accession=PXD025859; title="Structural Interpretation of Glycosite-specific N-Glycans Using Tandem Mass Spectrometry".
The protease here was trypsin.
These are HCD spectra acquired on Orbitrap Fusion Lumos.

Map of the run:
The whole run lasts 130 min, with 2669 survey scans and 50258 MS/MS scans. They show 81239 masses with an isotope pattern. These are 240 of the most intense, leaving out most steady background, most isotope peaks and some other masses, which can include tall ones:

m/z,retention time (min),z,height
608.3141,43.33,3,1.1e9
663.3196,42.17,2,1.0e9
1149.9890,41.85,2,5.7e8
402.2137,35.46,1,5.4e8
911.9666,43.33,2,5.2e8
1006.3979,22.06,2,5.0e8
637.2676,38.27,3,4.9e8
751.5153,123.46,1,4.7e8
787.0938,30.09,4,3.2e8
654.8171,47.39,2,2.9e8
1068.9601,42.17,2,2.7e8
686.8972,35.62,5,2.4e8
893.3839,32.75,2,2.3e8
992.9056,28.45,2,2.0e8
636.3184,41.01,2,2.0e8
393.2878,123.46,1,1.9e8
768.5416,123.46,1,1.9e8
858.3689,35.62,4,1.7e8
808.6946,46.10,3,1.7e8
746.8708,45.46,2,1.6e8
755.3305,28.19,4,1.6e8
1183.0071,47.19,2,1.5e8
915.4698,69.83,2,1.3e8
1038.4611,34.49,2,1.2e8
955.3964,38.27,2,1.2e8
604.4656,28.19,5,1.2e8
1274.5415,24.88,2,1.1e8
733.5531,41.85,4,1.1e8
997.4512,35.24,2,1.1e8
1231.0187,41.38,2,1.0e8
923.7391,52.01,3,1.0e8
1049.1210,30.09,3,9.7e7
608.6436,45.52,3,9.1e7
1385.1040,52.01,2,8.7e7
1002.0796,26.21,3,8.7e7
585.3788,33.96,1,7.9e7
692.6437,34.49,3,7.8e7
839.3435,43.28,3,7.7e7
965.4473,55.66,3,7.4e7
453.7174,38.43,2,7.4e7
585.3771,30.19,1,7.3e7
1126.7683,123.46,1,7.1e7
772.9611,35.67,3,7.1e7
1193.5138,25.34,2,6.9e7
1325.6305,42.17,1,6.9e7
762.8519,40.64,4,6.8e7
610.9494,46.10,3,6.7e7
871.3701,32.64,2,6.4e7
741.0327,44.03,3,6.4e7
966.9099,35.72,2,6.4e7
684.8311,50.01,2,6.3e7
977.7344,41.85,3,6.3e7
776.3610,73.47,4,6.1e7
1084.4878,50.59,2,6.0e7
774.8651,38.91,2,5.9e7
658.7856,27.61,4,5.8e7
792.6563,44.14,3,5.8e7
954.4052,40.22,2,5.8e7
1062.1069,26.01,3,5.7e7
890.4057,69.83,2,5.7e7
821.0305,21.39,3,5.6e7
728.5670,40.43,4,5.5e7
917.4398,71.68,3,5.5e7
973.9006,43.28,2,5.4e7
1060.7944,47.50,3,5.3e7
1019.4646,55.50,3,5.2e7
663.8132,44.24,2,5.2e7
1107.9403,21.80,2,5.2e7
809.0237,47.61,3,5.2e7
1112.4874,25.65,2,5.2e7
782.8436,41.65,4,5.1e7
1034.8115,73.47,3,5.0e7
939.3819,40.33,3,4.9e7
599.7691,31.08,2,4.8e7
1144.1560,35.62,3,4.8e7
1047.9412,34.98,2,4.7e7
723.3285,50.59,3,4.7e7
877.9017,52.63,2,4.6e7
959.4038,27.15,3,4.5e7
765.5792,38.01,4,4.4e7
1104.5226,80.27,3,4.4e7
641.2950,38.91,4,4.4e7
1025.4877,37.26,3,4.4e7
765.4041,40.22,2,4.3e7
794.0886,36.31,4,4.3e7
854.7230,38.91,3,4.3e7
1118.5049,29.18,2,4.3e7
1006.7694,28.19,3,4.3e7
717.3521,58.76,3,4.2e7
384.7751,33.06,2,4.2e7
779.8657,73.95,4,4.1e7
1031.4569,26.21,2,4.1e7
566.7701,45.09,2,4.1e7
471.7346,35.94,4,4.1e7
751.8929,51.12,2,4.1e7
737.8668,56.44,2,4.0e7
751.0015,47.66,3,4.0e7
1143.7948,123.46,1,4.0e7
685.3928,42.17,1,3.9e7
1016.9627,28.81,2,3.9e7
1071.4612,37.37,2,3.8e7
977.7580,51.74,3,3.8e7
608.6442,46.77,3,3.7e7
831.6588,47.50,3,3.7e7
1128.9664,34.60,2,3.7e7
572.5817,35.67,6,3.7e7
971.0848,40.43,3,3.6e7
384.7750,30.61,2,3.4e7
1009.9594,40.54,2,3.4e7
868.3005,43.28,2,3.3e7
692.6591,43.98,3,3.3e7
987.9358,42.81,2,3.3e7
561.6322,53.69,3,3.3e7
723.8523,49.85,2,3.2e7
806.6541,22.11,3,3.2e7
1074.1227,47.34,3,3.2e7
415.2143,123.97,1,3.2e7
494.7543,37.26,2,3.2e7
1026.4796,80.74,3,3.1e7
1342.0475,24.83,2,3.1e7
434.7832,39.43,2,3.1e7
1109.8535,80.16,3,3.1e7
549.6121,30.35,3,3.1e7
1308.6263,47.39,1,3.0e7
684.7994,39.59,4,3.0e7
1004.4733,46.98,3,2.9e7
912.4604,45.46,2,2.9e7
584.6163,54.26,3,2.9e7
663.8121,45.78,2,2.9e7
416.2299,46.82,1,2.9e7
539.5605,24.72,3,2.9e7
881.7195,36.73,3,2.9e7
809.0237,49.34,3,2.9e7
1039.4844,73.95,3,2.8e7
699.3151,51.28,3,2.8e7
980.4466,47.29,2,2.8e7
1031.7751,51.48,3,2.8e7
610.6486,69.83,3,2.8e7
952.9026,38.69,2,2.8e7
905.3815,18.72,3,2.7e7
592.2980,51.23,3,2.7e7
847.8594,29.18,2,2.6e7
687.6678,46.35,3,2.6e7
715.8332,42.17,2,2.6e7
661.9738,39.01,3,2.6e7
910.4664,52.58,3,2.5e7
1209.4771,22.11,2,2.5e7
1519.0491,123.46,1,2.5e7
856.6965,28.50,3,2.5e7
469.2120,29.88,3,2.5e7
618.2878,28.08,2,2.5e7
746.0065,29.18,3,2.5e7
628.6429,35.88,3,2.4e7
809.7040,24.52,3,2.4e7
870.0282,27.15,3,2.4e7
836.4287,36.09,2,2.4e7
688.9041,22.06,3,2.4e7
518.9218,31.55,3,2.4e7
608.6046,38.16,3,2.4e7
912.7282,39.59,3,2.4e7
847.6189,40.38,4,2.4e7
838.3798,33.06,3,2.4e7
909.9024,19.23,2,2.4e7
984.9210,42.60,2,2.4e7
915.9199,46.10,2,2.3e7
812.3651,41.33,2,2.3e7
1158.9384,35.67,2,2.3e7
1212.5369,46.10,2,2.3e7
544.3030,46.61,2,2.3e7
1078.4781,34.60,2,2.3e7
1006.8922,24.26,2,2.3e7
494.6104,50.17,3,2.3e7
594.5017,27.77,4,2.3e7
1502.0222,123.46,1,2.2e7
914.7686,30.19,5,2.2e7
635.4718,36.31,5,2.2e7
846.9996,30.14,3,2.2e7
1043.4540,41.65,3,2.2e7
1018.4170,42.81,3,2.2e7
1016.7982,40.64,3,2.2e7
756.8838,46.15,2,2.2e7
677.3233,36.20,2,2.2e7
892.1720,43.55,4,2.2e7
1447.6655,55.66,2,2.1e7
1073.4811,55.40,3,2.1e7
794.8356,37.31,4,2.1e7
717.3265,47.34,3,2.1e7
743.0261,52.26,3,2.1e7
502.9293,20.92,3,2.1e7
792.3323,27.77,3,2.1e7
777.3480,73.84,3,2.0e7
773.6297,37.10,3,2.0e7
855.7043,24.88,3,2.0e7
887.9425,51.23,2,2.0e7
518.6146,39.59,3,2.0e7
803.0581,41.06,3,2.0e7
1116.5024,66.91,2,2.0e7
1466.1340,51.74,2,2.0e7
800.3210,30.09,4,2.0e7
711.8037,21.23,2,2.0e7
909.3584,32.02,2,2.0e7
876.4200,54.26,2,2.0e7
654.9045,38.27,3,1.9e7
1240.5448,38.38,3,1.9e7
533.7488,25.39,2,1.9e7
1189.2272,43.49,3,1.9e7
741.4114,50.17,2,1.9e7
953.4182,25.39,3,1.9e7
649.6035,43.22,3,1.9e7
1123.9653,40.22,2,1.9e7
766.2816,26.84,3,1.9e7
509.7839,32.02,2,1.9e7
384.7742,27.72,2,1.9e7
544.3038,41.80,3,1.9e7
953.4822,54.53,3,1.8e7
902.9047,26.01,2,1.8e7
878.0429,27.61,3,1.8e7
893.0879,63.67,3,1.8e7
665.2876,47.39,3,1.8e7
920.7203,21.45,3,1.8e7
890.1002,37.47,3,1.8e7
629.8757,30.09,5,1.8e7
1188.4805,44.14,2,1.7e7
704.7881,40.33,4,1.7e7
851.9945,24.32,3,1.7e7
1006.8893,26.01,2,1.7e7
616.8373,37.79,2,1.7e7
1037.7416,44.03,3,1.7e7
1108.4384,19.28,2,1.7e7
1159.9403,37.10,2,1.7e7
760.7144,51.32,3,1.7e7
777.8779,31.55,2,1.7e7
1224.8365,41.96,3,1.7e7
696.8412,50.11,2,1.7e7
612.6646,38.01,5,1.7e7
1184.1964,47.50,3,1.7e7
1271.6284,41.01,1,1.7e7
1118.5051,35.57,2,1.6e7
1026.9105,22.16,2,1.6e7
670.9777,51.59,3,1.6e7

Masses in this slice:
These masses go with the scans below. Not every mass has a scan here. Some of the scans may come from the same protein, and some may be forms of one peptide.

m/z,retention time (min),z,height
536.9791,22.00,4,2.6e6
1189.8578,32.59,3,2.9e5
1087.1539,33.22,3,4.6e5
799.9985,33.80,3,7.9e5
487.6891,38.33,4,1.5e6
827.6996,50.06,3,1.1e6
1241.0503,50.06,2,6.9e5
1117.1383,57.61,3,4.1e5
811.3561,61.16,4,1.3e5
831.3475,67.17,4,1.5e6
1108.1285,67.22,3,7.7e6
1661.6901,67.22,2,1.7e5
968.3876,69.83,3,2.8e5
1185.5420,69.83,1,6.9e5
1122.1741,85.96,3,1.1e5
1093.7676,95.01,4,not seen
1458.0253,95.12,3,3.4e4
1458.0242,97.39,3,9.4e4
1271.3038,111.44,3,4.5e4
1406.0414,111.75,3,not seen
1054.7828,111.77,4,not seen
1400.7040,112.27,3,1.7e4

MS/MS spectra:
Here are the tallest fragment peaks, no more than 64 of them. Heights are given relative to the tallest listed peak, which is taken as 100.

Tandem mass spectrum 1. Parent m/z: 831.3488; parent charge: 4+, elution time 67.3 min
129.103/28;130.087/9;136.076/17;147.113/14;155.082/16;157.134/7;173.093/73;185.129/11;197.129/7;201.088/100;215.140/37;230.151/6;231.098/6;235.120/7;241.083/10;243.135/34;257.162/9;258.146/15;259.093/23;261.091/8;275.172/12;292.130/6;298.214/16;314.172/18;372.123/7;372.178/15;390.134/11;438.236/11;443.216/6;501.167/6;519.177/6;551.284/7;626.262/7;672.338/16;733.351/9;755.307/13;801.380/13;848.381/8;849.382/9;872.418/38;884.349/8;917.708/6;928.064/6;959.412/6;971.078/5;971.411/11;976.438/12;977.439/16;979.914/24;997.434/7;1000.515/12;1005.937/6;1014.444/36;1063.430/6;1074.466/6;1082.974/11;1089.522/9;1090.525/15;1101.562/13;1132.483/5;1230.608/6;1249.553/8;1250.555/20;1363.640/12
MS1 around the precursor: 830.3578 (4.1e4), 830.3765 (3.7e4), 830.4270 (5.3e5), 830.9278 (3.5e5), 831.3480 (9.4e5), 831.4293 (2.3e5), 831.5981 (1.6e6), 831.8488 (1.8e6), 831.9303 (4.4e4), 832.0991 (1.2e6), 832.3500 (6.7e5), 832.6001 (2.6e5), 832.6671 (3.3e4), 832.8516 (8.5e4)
Likeliest peptide: AELEEMEEVHPS[+79.9663]DEEEEETKAESFYQK
ID confidence: good, 85%
From: Microtubule-associated protein 1A (Map1a, Q9QYR6)
Identified fragments: y1 (147.113) | y2 (275.172) | y3 (438.236) | y5 (672.338) | y6 (801.380) | y7 (872.418) | y8 (1000.515) | y9 (1101.562) | y9 2+ (551.284) | y10 (1230.608) | y17 2+ (1063.430) | y22 3+ (917.708) | b2 (201.088) | b3 (314.172) | b4 (443.216) | b22 3+ (884.349) | y1-H2O (129.103) | y1-NH3 (130.087) | y2-H2O (257.162) | y2-NH3 (258.146) | y17-H3PO4 2+ (1014.444) | y18-H3PO4 2+ (1082.974) | a2 (173.093) | internal EL-CO (215.140) | internal TK (230.151) | internal ET (231.098) | internal HP (235.120) | internal EE-H2O (241.083) | internal EL (243.135) | internal EE (259.093) | internal EM (261.091) | internal YQ (292.130) | internal EEM-H2O (372.123) | internal ELE (372.178) | internal EEM (390.134) | internal EEME (519.177) | imm Y (136.076)

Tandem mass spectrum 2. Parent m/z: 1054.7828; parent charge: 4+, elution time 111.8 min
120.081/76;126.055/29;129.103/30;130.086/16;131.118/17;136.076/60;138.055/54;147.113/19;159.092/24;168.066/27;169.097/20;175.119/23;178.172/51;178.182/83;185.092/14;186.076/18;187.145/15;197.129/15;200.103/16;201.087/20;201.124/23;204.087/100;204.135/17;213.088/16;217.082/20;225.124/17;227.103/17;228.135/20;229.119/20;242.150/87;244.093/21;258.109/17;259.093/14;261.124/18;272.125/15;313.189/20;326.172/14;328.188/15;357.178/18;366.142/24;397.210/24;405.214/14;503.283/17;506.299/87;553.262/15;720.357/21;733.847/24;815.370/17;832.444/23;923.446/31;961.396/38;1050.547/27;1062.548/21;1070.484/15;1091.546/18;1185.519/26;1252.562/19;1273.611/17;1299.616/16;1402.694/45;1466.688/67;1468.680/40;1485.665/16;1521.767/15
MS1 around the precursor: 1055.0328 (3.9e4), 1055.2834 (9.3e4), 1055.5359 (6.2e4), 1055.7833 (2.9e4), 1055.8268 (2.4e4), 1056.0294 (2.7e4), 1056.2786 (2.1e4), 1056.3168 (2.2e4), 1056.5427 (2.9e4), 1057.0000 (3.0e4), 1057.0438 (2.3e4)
Likeliest peptide: LQYSLDYDFQNNQLLVGIIQAAELPALDM[+15.9949]GGTSDPYVK
ID confidence: tentative, 40%
Alternatives: IQYSLDYDFQNNQLLVGIIQAAELPALDM[+15.9949]GGTSDPYVK - speculative, 20%
From: Synaptotagmin-1 (Syt1, P46096), if the peptide is right
Identified fragments under the best match: y1 (147.113) | y4 (506.299) | y9 (923.446) | y10 (1070.484) | y11 (1185.519) | y14 (1466.688) | y14 2+ (733.847) | b2 (242.150) | b3 (405.214) | b6 (720.357) | y1-H2O (129.103) | y1-NH3 (130.086) | y14-CH4SO (1402.694) | b2-NH3 (225.124) | internal AAE (272.125) | internal IQA (313.189) | internal PALD (397.210) | imm F (120.081) | imm Y (136.076)
Further peaks fit a co-eluting peptide: SEEMTLAQLFLQSEAAYC[+57.0215]C[+57.0215]VSELGELGK, charge 3, m/z 1055.16; its peaks: y2 (204.135) | b2 (217.082) | y5 (503.283) | y8 (832.444) | y10 (1091.546) | y13 (1485.665)

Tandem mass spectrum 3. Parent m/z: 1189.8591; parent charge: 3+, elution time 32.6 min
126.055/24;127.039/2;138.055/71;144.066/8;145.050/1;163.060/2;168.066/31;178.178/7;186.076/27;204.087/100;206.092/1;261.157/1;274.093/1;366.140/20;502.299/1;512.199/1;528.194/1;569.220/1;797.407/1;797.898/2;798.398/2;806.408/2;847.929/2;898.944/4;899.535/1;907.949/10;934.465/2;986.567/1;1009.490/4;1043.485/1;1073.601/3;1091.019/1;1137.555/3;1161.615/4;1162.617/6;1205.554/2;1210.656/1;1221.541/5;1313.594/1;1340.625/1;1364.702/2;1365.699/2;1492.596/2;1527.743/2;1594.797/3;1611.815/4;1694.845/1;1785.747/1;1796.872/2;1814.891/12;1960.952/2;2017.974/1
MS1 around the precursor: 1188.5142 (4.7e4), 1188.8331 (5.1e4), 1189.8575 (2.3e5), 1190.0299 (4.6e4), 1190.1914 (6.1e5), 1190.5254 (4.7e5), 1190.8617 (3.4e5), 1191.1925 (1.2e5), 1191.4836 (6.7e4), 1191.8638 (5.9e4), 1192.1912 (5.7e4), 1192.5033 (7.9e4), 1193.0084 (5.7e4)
Likeliest peptide: EASNHSSGAGLVQINK, glycosylated (about 1956 Da of glycan, composition uncertain)
ID confidence: good, 90%
From: Cation-dependent mannose-6-phosphate receptor (M6pr, P24668)
Identified fragments: y2 (261.157) | y4 (502.299) | y9 (899.535) | y10 (986.567) | y11 (1073.601) | y12 (1210.656) | oxonium HexNAc fragment (138.055) | oxonium HexNAc fragment (144.066) | oxonium HexNAc-2H2O (168.066) | oxonium HexNAc-H2O (186.076) | oxonium HexNAc (204.087) | oxonium HexHexNAc (366.140) | oxonium HexHexNAcFuc (512.199) | oxonium Hex2HexNAc (528.194) | Y0 2+ (806.408) | Y1 2+ (907.949) | Y2 2+ (1009.490) | Y0 (1611.815) | Y1 (1814.891) | Y1+Fuc (1960.952) | Y2 (2017.974)

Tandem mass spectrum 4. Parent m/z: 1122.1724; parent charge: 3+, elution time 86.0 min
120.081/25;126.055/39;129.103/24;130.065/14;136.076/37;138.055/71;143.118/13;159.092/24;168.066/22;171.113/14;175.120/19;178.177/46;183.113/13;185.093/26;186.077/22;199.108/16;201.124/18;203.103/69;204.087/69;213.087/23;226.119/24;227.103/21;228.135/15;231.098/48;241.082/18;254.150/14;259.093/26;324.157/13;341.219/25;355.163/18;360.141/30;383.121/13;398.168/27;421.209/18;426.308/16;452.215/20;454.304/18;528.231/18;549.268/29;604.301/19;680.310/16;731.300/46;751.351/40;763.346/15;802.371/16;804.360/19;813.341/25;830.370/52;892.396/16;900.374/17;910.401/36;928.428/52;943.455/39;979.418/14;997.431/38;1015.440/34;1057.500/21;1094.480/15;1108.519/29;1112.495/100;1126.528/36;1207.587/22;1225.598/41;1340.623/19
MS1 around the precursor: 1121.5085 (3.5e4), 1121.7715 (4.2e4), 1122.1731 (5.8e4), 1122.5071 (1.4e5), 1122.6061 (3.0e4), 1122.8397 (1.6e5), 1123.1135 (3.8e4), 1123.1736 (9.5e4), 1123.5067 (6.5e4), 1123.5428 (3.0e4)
Likeliest peptide: PAGGDFGEVLNSTANATSTMTTEPPPEQMTESP
ID confidence: good, 90%
From: Tumor protein D52 (Tpd52, Q62393)
Identified fragments: y2 (203.103) | y9 (1015.440) | y10 (1112.495) | b3 (226.119) | b5 (398.168) | b8 (731.300) | b9 (830.370) | b10 (943.455) | b11 (1057.500) | y2-H2O (185.093) | y8-H2O (900.374) | y9-H2O (997.431) | y10-H2O (1094.480) | b12-H2O (1126.528) | a9 (802.371) | internal EPP (324.157) | internal PEQ (355.163) | internal EPPP (421.209) | internal PPEQ (452.215) | internal PPPEQ (549.268) | internal PPPEQM (680.310) | imm F (120.081)

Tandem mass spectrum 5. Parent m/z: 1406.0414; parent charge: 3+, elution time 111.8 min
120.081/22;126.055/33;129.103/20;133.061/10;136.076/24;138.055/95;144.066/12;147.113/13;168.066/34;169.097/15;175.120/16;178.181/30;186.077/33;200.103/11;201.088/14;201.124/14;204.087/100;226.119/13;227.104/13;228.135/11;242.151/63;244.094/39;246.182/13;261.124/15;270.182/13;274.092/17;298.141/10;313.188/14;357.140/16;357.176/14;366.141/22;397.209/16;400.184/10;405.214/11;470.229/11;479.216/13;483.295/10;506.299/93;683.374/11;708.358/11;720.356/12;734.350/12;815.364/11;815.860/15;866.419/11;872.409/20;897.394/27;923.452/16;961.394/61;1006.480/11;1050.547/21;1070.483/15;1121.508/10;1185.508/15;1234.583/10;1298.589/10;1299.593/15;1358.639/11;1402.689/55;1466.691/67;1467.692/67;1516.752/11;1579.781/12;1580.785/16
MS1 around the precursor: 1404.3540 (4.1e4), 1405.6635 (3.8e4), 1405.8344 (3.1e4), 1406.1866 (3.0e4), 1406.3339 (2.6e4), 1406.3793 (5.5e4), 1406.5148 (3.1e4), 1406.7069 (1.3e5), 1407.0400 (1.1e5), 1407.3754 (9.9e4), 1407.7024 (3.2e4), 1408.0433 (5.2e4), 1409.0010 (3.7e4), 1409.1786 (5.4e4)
Likeliest peptide: LQYSLDYDFQNNQLLVGIIQAAELPALDM[+15.9949]GGTSDPYVK
ID confidence: tentative, 60%
Alternatives: IQYSLDYDFQNNQLLVGIIQAAELPALDM[+15.9949]GGTSDPYVK - speculative, 25%
From: Synaptotagmin-1 (Syt1, P46096)
Identified fragments under the best match: y1 (147.113) | y2 (246.182) | y4 (506.299) | y6 (708.358) | y8 (866.419) | y9 (923.452) | y10 (1070.483) | y11 (1185.508) | y12 (1298.589) | y14 (1466.691) | y15 (1579.781) | b2 (242.151) | b3 (405.214) | b6 (720.356) | y1-H2O (129.103) | y10-CH4SO (1006.480) | y11-CH4SO (1121.508) | y14-CH4SO (1402.689) | internal LVG (270.182) | internal IQA (313.188) | internal PALD (397.209) | internal QAAE (400.184) | internal YSLD (479.216) | imm F (120.081) | imm Y (136.076) | y12 M+1 (1299.593) | y14 M+1 (1467.692) | y15 M+1 (1580.785)

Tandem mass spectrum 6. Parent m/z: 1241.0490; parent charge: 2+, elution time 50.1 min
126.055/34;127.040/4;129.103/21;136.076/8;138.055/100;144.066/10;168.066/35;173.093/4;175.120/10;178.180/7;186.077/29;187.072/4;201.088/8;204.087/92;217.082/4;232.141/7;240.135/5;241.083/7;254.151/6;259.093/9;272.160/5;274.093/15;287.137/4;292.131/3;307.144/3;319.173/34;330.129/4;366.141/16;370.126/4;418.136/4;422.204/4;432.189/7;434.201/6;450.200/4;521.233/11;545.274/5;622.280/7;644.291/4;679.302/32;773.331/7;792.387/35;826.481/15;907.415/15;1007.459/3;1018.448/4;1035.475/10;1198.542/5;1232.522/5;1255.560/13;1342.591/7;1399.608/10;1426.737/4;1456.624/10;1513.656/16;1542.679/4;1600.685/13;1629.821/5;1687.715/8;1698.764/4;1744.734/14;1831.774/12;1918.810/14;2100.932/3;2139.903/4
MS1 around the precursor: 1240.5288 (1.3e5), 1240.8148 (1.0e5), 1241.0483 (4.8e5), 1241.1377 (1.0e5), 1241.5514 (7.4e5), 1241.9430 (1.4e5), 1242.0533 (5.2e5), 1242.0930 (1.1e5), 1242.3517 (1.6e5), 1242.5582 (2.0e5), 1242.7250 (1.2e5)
Likeliest peptide: IGTAGYSSGSSGGGSGYQDLGTSDSGR
ID confidence: firm, 99%
From: Leucine zipper putative tumor suppressor 3 (Lzts3, A2AHG0)
Identified fragments: y1 (175.120) | y2 (232.141) | y3 (319.173) | y4 (434.201) | y5 (521.233) | y6 (622.280) | y7 (679.302) | y8 (792.387) | y9 (907.415) | y10 (1035.475) | y11 (1198.542) | y12 (1255.560) | y13 (1342.591) | y14 (1399.608) | y15 (1456.624) | y16 (1513.656) | y17 (1600.685) | y18 (1687.715) | y19 (1744.734) | y20 (1831.774) | y21 (1918.810) | b3 (272.160) | y10-NH3 (1018.448) | b3-H2O (254.151) | b6-H2O (545.274) | prec-NH3 2+ (1232.522) | internal GTAG (287.137) | internal AGY (292.131) | imm Y (136.076)

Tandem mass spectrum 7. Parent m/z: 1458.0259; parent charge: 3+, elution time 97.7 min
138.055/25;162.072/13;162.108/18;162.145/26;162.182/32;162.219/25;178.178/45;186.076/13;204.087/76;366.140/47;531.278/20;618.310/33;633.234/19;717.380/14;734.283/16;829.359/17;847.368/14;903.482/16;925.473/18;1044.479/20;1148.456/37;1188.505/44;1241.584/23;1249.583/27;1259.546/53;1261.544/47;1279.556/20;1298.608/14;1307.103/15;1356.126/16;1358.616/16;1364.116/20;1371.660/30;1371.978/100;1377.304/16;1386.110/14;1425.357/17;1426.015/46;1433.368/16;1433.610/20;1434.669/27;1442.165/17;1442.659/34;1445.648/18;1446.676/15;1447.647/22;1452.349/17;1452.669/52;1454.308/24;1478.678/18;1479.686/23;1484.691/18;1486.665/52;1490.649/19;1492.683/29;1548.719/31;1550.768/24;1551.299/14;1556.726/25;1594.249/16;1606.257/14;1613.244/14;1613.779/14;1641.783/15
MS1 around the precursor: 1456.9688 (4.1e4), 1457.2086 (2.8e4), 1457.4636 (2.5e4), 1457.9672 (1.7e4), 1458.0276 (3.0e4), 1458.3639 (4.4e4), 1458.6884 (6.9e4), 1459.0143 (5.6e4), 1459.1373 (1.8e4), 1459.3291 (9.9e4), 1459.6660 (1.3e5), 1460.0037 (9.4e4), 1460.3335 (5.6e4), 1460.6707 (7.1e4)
Likeliest peptide: TQEPAEPQKDELLGFTDQSFSPEDAESLS[+79.9663]VLSVVSPDTAK
ID confidence: speculative, 20%
Alternatives: T[+79.9663]QEPAEPQKDELLGFTDQSFSPEDAESLSVLSVVSPDTAK - speculative, 20%; TQEPAEPQKDELLGFTDQSFSPEDAES[+79.9663]LSVLSVVSPDTAK - speculative, 10%
From: Microtubule-associated protein 1A (Map1a, Q9QYR6), if the peptide is right
Identified fragments under the best match: y5 (531.278) | y6 (618.310) | y7 (717.380) | y9 (903.482) | b26 2+ (1445.648) | prec-H3PO4 3+ (1425.357) | prec-NH3 3+ (1452.349)

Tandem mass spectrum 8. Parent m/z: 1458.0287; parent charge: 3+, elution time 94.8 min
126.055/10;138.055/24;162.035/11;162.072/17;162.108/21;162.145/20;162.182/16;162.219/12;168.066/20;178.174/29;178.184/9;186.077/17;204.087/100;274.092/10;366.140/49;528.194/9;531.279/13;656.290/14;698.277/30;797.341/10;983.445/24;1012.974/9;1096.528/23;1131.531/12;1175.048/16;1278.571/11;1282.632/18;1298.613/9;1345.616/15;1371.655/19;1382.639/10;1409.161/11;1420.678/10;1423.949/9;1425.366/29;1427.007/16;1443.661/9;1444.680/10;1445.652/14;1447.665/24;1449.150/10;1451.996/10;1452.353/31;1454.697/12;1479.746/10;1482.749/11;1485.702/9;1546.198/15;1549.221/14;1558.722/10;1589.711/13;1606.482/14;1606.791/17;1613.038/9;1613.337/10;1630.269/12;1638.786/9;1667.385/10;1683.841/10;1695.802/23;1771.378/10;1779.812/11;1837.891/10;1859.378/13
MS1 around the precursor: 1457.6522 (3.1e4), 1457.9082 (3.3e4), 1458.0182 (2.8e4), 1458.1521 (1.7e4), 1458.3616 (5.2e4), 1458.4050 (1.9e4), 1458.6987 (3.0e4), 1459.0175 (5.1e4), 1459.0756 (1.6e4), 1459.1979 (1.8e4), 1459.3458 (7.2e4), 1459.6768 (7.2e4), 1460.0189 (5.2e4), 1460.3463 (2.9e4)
Likeliest peptide: TQEPAEPQKDELLGFTDQSFSPEDAESLSVLSVVS[+79.9663]PDTAK
ID confidence: good, 90%
From: Microtubule-associated protein 1A (Map1a, Q9QYR6)
Identified fragments: y5 (531.279) | y6 (698.277) | y7 (797.341) | y9 (983.445) | y10 (1096.528) | y12 (1282.632) | y14 (1482.749) | b6 (656.290) | b13 (1479.746) | b15 (1683.841) | b20 2+ (1131.531) | b21 2+ (1175.048) | b24 2+ (1345.616) | b26 2+ (1445.652) | b34 2+ (1837.891) | y28-H3PO4 2+ (1454.697) | prec-H3PO4 3+ (1425.366) | prec-H2O 3+ (1451.996) | prec-NH3 3+ (1452.353)

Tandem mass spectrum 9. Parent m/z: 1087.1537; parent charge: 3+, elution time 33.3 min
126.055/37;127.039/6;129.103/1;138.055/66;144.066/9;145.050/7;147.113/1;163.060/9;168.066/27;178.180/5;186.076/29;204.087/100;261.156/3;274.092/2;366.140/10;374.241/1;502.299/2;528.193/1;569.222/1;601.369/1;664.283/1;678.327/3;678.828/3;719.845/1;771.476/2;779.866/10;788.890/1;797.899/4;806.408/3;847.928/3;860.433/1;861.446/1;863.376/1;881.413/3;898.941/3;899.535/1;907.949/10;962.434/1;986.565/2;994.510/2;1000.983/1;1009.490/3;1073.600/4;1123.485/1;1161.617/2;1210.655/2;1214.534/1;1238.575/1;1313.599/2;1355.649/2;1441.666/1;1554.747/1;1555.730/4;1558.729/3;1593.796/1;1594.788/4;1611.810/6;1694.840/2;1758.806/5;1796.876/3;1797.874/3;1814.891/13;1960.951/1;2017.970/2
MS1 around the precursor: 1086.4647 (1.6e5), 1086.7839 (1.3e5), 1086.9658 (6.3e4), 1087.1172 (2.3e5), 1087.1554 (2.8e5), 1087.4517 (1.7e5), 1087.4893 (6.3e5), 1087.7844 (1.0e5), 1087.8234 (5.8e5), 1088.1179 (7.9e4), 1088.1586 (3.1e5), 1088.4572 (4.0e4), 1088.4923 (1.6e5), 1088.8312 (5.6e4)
Likeliest peptide: EASNHSSGAGLVQINK plus an N-glycan near 1648 Da; its composition is open
ID confidence: good, 90%
From: Cation-dependent mannose-6-phosphate receptor (M6pr, P24668)
Identified fragments: y1 (147.113) | y2 (261.156) | y3 (374.241) | y4 (502.299) | y5 (601.369) | y7 (771.476) | y9 (899.535) | y10 (986.565) | y11 (1073.600) | y12 (1210.655) | b13 (1238.575) | y1-H2O (129.103) | oxonium HexNAc fragment (138.055) | oxonium HexNAc fragment (144.066) | oxonium HexNAc-2H2O (168.066) | oxonium HexNAc-H2O (186.076) | oxonium HexNAc (204.087) | oxonium HexHexNAc (366.140) | oxonium Hex2HexNAc (528.193) | Y0 2+ (806.408) | Y1 2+ (907.949) | Y2 2+ (1009.490) | Y0 (1611.810) | Y1 (1814.891) | Y1+Fuc (1960.951) | Y2 (2017.970)

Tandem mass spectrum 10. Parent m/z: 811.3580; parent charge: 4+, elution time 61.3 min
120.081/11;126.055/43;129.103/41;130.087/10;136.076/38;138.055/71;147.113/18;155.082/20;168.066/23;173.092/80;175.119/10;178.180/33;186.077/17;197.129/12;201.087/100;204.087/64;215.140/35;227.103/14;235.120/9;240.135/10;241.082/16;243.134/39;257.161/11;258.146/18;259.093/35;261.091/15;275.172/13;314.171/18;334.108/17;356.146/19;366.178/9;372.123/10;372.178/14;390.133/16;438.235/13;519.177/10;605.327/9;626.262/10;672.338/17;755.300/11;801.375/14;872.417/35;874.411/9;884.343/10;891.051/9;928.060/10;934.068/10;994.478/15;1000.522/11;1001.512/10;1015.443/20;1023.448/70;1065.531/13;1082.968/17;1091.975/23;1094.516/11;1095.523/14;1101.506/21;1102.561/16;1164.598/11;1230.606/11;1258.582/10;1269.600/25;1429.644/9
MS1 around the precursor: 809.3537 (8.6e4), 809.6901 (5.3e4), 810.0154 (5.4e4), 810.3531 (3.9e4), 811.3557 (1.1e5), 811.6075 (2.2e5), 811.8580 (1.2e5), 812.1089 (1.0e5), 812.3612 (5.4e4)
Relative to scan 1, the neutral mass is about 79.96 Da lighter. The peaks in common include that scan's b3, y1, y2, y3, y5, y6, y7 and y10. Moved by the same mass, divided by the ion's charge: scan 1's y17 2+ to 1023.448, y22 3+ to 891.051.
Likeliest peptide: AELEEMEEVHPSDEEEEETKAESFYQK
ID confidence: firm, 99%
From: Microtubule-associated protein 1A (Map1a, Q9QYR6)
Identified fragments: y1 (147.113) | y2 (275.172) | y3 (438.235) | y5 (672.338) | y6 (801.375) | y7 (872.417) | y10 (1230.606) | y17 2+ (1023.448) | y18 2+ (1091.975) | y22 3+ (891.051) | y23 3+ (934.068) | b2 (201.087) | b3 (314.171) | y1-H2O (129.103) | y1-NH3 (130.087) | y2-H2O (257.161) | y2-NH3 (258.146) | y18-H2O 2+ (1082.968) | a2 (173.092) | internal EVH (366.178) | internal EEM-H2O (372.123) | internal ELE (372.178) | internal EEM (390.133) | internal EEME (519.177) | imm F (120.081) | imm Y (136.076)

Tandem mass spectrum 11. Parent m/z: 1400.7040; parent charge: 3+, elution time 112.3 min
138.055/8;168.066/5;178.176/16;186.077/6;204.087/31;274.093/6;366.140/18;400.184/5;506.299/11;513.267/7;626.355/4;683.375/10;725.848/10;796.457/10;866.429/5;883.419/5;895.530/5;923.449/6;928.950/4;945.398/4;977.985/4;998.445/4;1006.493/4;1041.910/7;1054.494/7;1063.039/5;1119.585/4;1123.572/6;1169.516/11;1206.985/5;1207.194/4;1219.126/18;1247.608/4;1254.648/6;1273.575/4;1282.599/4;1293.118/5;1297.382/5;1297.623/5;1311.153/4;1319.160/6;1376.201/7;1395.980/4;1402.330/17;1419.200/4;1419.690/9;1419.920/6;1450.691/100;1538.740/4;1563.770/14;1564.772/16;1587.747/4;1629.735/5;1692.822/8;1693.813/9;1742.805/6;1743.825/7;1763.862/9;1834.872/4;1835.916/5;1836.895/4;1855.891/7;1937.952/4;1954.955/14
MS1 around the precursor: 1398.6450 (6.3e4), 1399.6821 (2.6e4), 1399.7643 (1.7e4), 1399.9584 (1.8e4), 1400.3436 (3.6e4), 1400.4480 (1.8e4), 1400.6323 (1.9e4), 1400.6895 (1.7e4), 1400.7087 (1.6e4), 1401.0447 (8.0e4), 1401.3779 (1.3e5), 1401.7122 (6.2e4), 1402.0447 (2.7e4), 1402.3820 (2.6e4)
Likeliest peptide: LQYSLDYDFQNNQLLVGIIQAAELPALDMGGTSDPYVK
ID confidence: tentative, 60%
Alternatives: IQYSLDYDFQNNQLLVGIIQAAELPALDMGGTSDPYVK - speculative, 25%
From: Synaptotagmin-1 (Syt1, P46096)
Identified fragments under the best match: y4 (506.299) | y8 (866.429) | y9 (923.449) | y10 (1054.494) | y11 (1169.516) | y12 (1282.599) | y14 (1450.691) | y14 2+ (725.848) | y15 (1563.770) | y16 (1692.822) | y17 (1763.862) | y18 (1834.872) | y22 2+ (1123.572) | b7 (883.419) | b8 (998.445) | b10 (1273.575) | b13 (1629.735) | b14 (1742.805) | b15 (1855.891) | b16 (1954.955) | b16-NH3 (1937.952) | internal QAAE (400.184) | y15 M+1 (1564.772) | y16 M+1 (1693.813)

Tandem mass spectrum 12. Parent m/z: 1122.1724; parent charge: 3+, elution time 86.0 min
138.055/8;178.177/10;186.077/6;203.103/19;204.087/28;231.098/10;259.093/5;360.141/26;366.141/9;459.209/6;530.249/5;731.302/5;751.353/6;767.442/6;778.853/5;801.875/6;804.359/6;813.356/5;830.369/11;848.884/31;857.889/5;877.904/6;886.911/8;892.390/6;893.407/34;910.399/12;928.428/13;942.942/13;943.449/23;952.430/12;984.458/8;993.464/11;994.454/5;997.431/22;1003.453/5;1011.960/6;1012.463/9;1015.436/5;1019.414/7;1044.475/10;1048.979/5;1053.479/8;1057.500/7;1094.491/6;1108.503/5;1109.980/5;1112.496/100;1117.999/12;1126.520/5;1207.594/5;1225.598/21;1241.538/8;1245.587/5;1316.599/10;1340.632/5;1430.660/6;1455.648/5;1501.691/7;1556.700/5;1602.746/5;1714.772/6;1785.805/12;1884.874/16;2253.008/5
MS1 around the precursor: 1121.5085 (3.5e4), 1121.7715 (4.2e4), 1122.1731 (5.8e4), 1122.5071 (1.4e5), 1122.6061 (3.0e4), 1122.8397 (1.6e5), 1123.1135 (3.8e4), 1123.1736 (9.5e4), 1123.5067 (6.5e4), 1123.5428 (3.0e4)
Same precursor as scan 4 and at about the same time. The peaks in common include scan 4's b8, b9, b10, b11, y2, y9 and y10.
Likeliest peptide: PAGGDFGEVLNSTANATSTMTTEPPPEQMTESP
ID confidence: good, 90%
From: Tumor protein D52 (Tpd52, Q62393)
Identified fragments: y2 (203.103) | y9 (1015.436) | y10 (1112.496) | y11 (1241.538) | b8 (731.302) | b9 (830.369) | b10 (943.449) | b11 (1057.500) | b13 (1245.587) | b15 (1430.660) | b16 (1501.691) | b17 (1602.746) | b23 (2253.008) | y9-H2O (997.431) | y10-H2O (1094.491) | b12-H2O (1126.520)

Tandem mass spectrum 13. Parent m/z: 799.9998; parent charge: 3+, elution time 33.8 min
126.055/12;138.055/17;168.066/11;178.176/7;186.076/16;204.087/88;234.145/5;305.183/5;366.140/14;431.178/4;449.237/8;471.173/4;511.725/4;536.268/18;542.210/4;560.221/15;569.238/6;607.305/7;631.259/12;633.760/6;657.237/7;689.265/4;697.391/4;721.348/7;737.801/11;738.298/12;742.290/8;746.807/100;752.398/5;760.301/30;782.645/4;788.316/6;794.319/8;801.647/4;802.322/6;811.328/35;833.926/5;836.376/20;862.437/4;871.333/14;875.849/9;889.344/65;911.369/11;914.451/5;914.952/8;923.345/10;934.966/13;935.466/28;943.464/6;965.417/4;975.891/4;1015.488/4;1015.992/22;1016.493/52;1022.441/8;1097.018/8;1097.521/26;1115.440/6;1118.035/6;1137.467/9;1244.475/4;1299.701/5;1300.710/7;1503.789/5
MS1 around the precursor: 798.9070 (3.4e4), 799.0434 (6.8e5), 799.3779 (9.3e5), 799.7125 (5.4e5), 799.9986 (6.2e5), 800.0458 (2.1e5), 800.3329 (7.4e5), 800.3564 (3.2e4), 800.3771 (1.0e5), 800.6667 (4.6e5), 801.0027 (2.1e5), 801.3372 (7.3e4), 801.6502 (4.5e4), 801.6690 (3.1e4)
Likeliest peptide: not identified

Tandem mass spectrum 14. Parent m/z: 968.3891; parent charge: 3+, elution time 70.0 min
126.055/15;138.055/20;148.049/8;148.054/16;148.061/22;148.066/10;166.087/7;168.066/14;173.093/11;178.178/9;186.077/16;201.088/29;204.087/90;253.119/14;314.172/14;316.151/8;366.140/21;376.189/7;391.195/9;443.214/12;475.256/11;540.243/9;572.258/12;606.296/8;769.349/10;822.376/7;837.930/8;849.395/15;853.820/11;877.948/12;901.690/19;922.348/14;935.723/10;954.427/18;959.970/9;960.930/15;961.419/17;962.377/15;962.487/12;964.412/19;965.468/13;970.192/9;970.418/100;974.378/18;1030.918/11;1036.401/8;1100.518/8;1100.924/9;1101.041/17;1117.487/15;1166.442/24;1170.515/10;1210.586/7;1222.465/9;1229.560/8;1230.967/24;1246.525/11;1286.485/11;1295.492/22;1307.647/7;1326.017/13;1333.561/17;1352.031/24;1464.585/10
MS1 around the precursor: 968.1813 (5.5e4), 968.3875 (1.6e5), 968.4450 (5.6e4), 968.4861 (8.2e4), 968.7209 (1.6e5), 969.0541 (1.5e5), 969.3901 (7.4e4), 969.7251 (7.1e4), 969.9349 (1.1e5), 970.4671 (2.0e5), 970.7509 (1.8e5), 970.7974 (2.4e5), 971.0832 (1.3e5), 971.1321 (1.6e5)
Compared with scan 1, this peptide measures about 419.22 Da lighter. The peaks in common include that scan's b2, b3 and b4. Shifted by that mass, divided by the ion's charge: that scan's y5 to 253.119 (y2 here), y17 2+ to 853.820 (y14 2+ here).
Likeliest peptide: AELEEMEEVHPSDEEEEET[+79.9663]KAESF
ID confidence: tentative, 50%
Alternatives: AELEEMEEVHPS[+79.9663]DEEEEETKAESF - speculative, 35%
From: Microtubule-associated protein 1A (Map1a, Q9QYR6)
Identified fragments under the best match: y1 (166.087) | y2 (253.119) | y14 2+ (853.820) | y15 2+ (922.348) | y17 2+ (1036.401) | y18 2+ (1100.924) | y19 2+ (1166.442) | y20 2+ (1230.967) | y21 2+ (1295.492) | y22 2+ (1352.031) | y22 3+ (901.690) | b2 (201.088) | b3 (314.172) | b4 (443.214) | b5 (572.258) | b22 2+ (1326.017) | y20-NH3 2+ (1222.465) | y21-H2O 2+ (1286.485) | a2 (173.093) | prec-H3PO4 3+ (935.723) | prec-H2O 3+ (962.377)

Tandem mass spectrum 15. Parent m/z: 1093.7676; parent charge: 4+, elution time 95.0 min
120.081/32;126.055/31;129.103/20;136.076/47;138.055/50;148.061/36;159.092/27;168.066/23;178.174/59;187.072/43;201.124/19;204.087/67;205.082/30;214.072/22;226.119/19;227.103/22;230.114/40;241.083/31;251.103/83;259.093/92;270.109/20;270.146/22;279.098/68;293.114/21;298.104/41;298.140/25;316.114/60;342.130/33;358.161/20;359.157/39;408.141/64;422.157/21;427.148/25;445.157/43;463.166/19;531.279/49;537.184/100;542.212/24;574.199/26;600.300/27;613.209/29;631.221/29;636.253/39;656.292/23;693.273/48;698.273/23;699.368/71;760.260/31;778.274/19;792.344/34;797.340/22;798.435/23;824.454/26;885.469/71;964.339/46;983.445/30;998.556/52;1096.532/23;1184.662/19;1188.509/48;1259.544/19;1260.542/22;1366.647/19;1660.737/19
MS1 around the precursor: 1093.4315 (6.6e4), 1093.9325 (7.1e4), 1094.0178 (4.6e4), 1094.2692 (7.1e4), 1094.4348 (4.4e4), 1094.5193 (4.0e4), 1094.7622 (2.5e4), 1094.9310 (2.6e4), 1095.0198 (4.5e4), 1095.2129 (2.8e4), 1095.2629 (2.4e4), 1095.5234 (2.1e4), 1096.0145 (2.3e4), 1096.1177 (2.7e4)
Same neutral mass as scan 8, in a different charge state and at about the same time. The peaks in common include that scan's b6, y5, y6, y7, y9 and y10.
Likeliest peptide: TQEPAEPQKDELLGFTDQSFSPEDAESLSVLSVVS[+79.9663]PDTAK
ID confidence: good, 90%
From: Microtubule-associated protein 1A (Map1a, Q9QYR6)
Identified fragments: y5 (531.279) | y6 (698.273) | y7 (797.340) | y9 (983.445) | y10 (1096.532) | b2 (230.114) | b3 (359.157) | b6 (656.292) | b12 (1366.647) | y1-H2O (129.103) | y2-NH3 (201.124) | y6-H3PO4 (600.300) | y7-H3PO4 (699.368) | y8-H3PO4 (798.435) | y9-H3PO4 (885.469) | y10-H3PO4 (998.556) | y12-H3PO4 (1184.662) | b3-NH3 (342.130) | internal EDA-H2O (298.104) | internal EPA (298.140) | internal EDA (316.114) | internal DEL (358.161) | internal EDAE (445.157) | internal PEDAE (542.212) | imm F (120.081)

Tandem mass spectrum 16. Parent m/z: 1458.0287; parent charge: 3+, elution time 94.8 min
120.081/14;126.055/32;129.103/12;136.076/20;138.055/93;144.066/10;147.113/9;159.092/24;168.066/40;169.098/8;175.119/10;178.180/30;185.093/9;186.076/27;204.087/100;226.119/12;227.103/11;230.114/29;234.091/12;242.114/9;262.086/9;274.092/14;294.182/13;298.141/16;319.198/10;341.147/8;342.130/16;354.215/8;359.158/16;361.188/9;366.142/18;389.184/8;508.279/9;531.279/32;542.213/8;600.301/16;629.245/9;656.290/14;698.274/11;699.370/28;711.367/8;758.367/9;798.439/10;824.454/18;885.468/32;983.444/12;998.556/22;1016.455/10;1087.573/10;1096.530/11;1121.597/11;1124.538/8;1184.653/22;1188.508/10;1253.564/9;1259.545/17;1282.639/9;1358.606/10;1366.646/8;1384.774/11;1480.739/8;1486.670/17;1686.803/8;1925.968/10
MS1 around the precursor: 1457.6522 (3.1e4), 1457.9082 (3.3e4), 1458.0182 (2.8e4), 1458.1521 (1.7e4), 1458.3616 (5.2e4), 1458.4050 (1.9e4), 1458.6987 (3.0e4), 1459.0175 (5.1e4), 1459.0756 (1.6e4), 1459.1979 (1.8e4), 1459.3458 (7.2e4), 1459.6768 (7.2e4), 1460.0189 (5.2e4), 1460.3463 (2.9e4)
Same precursor as scan 8 and at about the same time. Recurring here: that scan's b6, y5, y6, y9, y10 and y12.
Likeliest peptide: TQEPAEPQKDELLGFTDQSFSPEDAESLSVLSVVS[+79.9663]PDTAK
ID confidence: good, 90%
From: Microtubule-associated protein 1A (Map1a, Q9QYR6)
Identified fragments: y1 (147.113) | y3 (319.198) | y5 (531.279) | y6 (698.274) | y9 (983.444) | y10 (1096.530) | y12 (1282.639) | b2 (230.114) | b3 (359.158) | b6 (656.290) | b11 (1253.564) | b12 (1366.646) | y1-H2O (129.103) | y6-H3PO4 (600.301) | y7-H3PO4 (699.370) | y8-H3PO4 (798.439) | y9-H3PO4 (885.468) | y10-H3PO4 (998.556) | y12-H3PO4 (1184.653) | y14-H3PO4 (1384.774) | y19-H3PO4 (1925.968) | b3-H2O (341.147) | b3-NH3 (342.130) | b31-NH3 2+ (1686.803) | internal EPA (298.141) | internal PQK (354.215) | internal VVS[+79.9663] (366.142) | internal PEDAE (542.213) | internal PEDAES (629.245) | internal PQKDEL (711.367) | imm F (120.081)

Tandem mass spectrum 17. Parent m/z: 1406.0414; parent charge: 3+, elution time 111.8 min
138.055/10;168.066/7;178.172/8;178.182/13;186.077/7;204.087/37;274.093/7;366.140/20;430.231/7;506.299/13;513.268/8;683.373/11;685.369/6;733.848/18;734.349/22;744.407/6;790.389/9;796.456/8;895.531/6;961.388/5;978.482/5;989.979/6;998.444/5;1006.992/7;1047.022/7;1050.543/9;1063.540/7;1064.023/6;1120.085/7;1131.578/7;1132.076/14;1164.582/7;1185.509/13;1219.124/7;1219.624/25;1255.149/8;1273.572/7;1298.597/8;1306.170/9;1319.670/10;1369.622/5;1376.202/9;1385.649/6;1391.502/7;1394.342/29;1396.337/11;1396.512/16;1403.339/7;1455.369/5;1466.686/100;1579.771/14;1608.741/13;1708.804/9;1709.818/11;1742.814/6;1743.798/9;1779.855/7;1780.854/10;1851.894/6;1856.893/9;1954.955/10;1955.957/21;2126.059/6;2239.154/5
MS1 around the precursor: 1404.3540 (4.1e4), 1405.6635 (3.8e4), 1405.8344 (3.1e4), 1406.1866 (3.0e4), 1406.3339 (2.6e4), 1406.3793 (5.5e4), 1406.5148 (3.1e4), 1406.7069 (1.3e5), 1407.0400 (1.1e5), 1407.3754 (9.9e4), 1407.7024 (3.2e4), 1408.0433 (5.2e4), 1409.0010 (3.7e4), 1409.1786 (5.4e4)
Likeliest peptide: LQYSLDYDFQNNQLLVGIIQAAELPALDM[+15.9949]GGTSDPYVK
ID confidence: tentative, 60%
Alternatives: IQYSLDYDFQNNQLLVGIIQAAELPALDM[+15.9949]GGTSDPYVK - speculative, 25%
From: Synaptotagmin-1 (Syt1, P46096)
Identified fragments under the best match: y4 (506.299) | y11 (1185.509) | y12 (1298.597) | y13 (1369.622) | y14 (1466.686) | y14 2+ (733.848) | y15 (1579.771) | y15 2+ (790.389) | y16 (1708.804) | y17 (1779.855) | y19 2+ (989.979) | y22 2+ (1131.578) | b8 (998.444) | b10 (1273.572) | b14 (1742.814) | b16 (1954.955) | y14 2+ M+1 (734.349) | y22 2+ M+1 (1132.076) | y16 M+1 (1709.818) | y17 M+1 (1780.854) | b16 M+1 (1955.957)

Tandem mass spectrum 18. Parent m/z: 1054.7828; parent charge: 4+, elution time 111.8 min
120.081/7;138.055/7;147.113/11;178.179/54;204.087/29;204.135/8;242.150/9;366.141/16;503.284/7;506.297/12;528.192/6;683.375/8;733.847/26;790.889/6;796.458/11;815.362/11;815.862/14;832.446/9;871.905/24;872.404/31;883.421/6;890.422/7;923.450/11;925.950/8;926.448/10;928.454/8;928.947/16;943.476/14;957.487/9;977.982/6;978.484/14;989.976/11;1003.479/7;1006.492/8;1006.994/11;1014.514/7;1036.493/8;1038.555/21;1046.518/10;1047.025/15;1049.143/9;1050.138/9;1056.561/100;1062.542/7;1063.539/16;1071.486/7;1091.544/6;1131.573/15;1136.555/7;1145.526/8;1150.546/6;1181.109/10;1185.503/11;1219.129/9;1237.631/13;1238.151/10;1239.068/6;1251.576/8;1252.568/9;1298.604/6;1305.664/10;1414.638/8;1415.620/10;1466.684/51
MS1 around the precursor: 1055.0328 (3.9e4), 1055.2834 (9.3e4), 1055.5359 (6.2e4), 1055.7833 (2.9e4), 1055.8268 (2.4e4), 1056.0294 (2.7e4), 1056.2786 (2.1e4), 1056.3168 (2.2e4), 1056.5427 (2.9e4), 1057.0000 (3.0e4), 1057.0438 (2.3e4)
Likeliest peptide: LQYSLDYDFQNNQLLVGIIQAAELPALDM[+15.9949]GGTSDPYVK
ID confidence: tentative, 60%
Alternatives: IQYSLDYDFQNNQLLVGIIQAAELPALDM[+15.9949]GGTSDPYVK - speculative, 25%
From: Synaptotagmin-1 (Syt1, P46096)
Identified fragments under the best match: y1 (147.113) | y4 (506.297) | y9 (923.450) | y11 (1185.503) | y12 (1298.604) | y14 (1466.684) | y14 2+ (733.847) | y17 2+ (890.422) | y18 2+ (925.950) | y19 2+ (989.976) | y20 2+ (1046.518) | y22 2+ (1131.573) | y23 2+ (1181.109) | b2 (242.150) | b7 (883.421) | b9 (1145.526) | y10-CH4SO (1006.492) | y20-CH4SO 2+ (1014.514) | imm F (120.081) | y18 2+ M+1 (926.448) | y20 2+ M+1 (1047.025)
Further peaks fit a co-eluting peptide: SEEMTLAQLFLQSEAAYC[+57.0215]C[+57.0215]VSELGELGK, charge 3, m/z 1055.16; its peaks: y2 (204.135) | y5 (503.284) | y8 (832.446) | b9 (1003.479) | y10 (1091.544) | b10 (1150.546) | y11 (1251.576) | y12 (1414.638)

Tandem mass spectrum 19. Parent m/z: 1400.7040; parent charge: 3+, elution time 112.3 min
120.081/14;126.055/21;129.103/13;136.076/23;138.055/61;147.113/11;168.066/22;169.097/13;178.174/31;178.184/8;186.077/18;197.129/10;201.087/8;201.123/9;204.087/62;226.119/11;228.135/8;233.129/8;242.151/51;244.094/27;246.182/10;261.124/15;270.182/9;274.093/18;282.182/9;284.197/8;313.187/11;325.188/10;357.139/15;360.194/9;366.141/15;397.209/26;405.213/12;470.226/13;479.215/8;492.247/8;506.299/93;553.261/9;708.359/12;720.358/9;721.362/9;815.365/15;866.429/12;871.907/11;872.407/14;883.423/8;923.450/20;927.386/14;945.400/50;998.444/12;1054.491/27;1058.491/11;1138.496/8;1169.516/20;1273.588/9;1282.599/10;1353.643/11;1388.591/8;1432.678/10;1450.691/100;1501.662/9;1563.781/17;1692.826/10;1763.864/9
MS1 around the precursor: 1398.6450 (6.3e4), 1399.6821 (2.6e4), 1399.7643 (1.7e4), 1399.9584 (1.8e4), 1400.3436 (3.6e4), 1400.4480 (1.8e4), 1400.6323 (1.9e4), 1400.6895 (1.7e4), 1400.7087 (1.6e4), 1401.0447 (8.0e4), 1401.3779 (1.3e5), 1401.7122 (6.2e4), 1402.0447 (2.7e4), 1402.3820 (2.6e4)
Likeliest peptide: LQYSLDYDFQNNQLLVGIIQAAELPALDMGGTSDPYVK
ID confidence: fair, 70%
Alternatives: IQYSLDYDFQNNQLLVGIIQAAELPALDMGGTSDPYVK - speculative, 30%
From: Synaptotagmin-1 (Syt1, P46096)
Identified fragments under the best match: y1 (147.113) | y2 (246.182) | y4 (506.299) | y6 (708.359) | y8 (866.429) | y9 (923.450) | y10 (1054.491) | y11 (1169.516) | y12 (1282.599) | y13 (1353.643) | y14 (1450.691) | y15 (1563.781) | y16 (1692.826) | y17 (1763.864) | b2 (242.151) | b3 (405.213) | b4 (492.247) | b6 (720.358) | b7 (883.423) | b8 (998.444) | b10 (1273.588) | b12 (1501.662) | y1-H2O (129.103) | y14-H2O (1432.678) | internal PA (169.097) | internal AE (201.087) | internal SL (201.123) | internal PY-CO (233.129) | internal PY (261.124) | internal LVG (270.182) | internal LPA (282.182) | internal GII (284.197) | internal IQA (313.187) | internal PYV (360.194) | internal PALD (397.209) | internal YSLD (479.215) | imm F (120.081) | imm Y (136.076)

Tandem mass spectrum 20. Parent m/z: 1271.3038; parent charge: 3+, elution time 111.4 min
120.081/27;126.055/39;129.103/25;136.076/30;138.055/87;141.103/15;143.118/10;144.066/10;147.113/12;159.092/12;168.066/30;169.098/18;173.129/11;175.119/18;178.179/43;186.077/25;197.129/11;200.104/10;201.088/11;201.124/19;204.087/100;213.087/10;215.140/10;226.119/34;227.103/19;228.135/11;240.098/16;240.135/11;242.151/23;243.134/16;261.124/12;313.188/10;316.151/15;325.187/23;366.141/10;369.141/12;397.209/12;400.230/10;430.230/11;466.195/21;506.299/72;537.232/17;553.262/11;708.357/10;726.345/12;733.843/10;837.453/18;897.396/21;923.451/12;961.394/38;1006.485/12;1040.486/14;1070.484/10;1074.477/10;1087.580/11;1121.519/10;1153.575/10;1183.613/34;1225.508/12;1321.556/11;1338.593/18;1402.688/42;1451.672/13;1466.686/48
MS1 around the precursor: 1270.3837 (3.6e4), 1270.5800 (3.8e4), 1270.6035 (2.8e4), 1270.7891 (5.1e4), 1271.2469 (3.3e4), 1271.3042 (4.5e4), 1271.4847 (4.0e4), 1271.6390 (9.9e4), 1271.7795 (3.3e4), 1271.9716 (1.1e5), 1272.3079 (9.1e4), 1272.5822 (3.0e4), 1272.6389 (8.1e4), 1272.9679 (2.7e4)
Likeliest peptide: SLDYDFQNNQLLVGIIQAAELPALDM[+15.9949]GGTSDPYVK
ID confidence: good, 90%
From: Synaptotagmin-1 (Syt1, P46096)
Identified fragments: y1 (147.113) | y4 (506.299) | y6 (708.357) | y9 (923.451) | y10 (1070.484) | y14 (1466.686) | y14 2+ (733.843) | b2 (201.124) | b3 (316.151) | b10 (1225.508) | b11 (1338.593) | b12 (1451.672) | y1-H2O (129.103) | y10-CH4SO (1006.485) | y11-CH4SO (1121.519) | y14-CH4SO (1402.688) | a2 (173.129) | internal IQA (313.188) | internal PALD (397.209) | imm F (120.081) | imm Y (136.076)

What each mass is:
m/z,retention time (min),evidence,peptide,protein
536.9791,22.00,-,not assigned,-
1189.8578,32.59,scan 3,EASNHSSGAGLVQINK carrying about 1956 Da of N-glycan of unsettled composition,M6pr
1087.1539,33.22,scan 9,"EASNHSSGAGLVQINK with an N-glycan of about 1648 Da, composition not settled",M6pr
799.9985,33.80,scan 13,not assigned,-
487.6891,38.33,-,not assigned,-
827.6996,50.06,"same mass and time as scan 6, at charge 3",IGTAGYSSGSSGGGSGYQDLGTSDSGR,Lzts3
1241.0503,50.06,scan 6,IGTAGYSSGSSGGGSGYQDLGTSDSGR,Lzts3
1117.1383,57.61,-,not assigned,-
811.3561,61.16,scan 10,AELEEMEEVHPSDEEEEETKAESFYQK,Map1a
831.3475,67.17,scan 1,AELEEMEEVHPS[+79.9663]DEEEEETKAESFYQK,Map1a
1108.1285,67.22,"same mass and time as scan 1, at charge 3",AELEEMEEVHPS[+79.9663]DEEEEETKAESFYQK,Map1a
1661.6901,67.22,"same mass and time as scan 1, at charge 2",AELEEMEEVHPS[+79.9663]DEEEEETKAESFYQK,Map1a
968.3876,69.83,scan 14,AELEEMEEVHPSDEEEEET[+79.9663]KAESF (site uncertain),Map1a
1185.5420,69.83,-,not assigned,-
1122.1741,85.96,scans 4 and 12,PAGGDFGEVLNSTANATSTMTTEPPPEQMTESP,Tpd52
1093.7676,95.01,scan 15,TQEPAEPQKDELLGFTDQSFSPEDAESLSVLSVVS[+79.9663]PDTAK,Map1a
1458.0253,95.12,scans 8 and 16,TQEPAEPQKDELLGFTDQSFSPEDAESLSVLSVVS[+79.9663]PDTAK,Map1a
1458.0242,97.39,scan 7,TQEPAEPQKDELLGFTDQSFSPEDAESLS[+79.9663]VLSVVSPDTAK (only a guess),"Map1a, if the peptide is right"
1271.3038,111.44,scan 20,SLDYDFQNNQLLVGIIQAAELPALDM[+15.9949]GGTSDPYVK,Syt1
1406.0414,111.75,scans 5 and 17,LQYSLDYDFQNNQLLVGIIQAAELPALDM[+15.9949]GGTSDPYVK (I or L uncertain),Syt1
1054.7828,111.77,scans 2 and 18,LQYSLDYDFQNNQLLVGIIQAAELPALDM[+15.9949]GGTSDPYVK (I or L uncertain),Syt1
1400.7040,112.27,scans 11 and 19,LQYSLDYDFQNNQLLVGIIQAAELPALDMGGTSDPYVK (I or L uncertain),Syt1

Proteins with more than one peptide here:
- Scans 1, 8, 10, 14, 15 and 16: 3 peptides of Microtubule-associated protein 1A (Map1a, Q9QYR6). These scans cover residues 656-682 and 1113-1152 of its 2776 residues. Scan 7 may belong here too.
- Scans 5, 11, 17, 18, 19 and 20: 2 peptides of Synaptotagmin-1 (Syt1, P46096). These scans cover residues 145-182 of its 421 residues. Scan 2 may belong here too.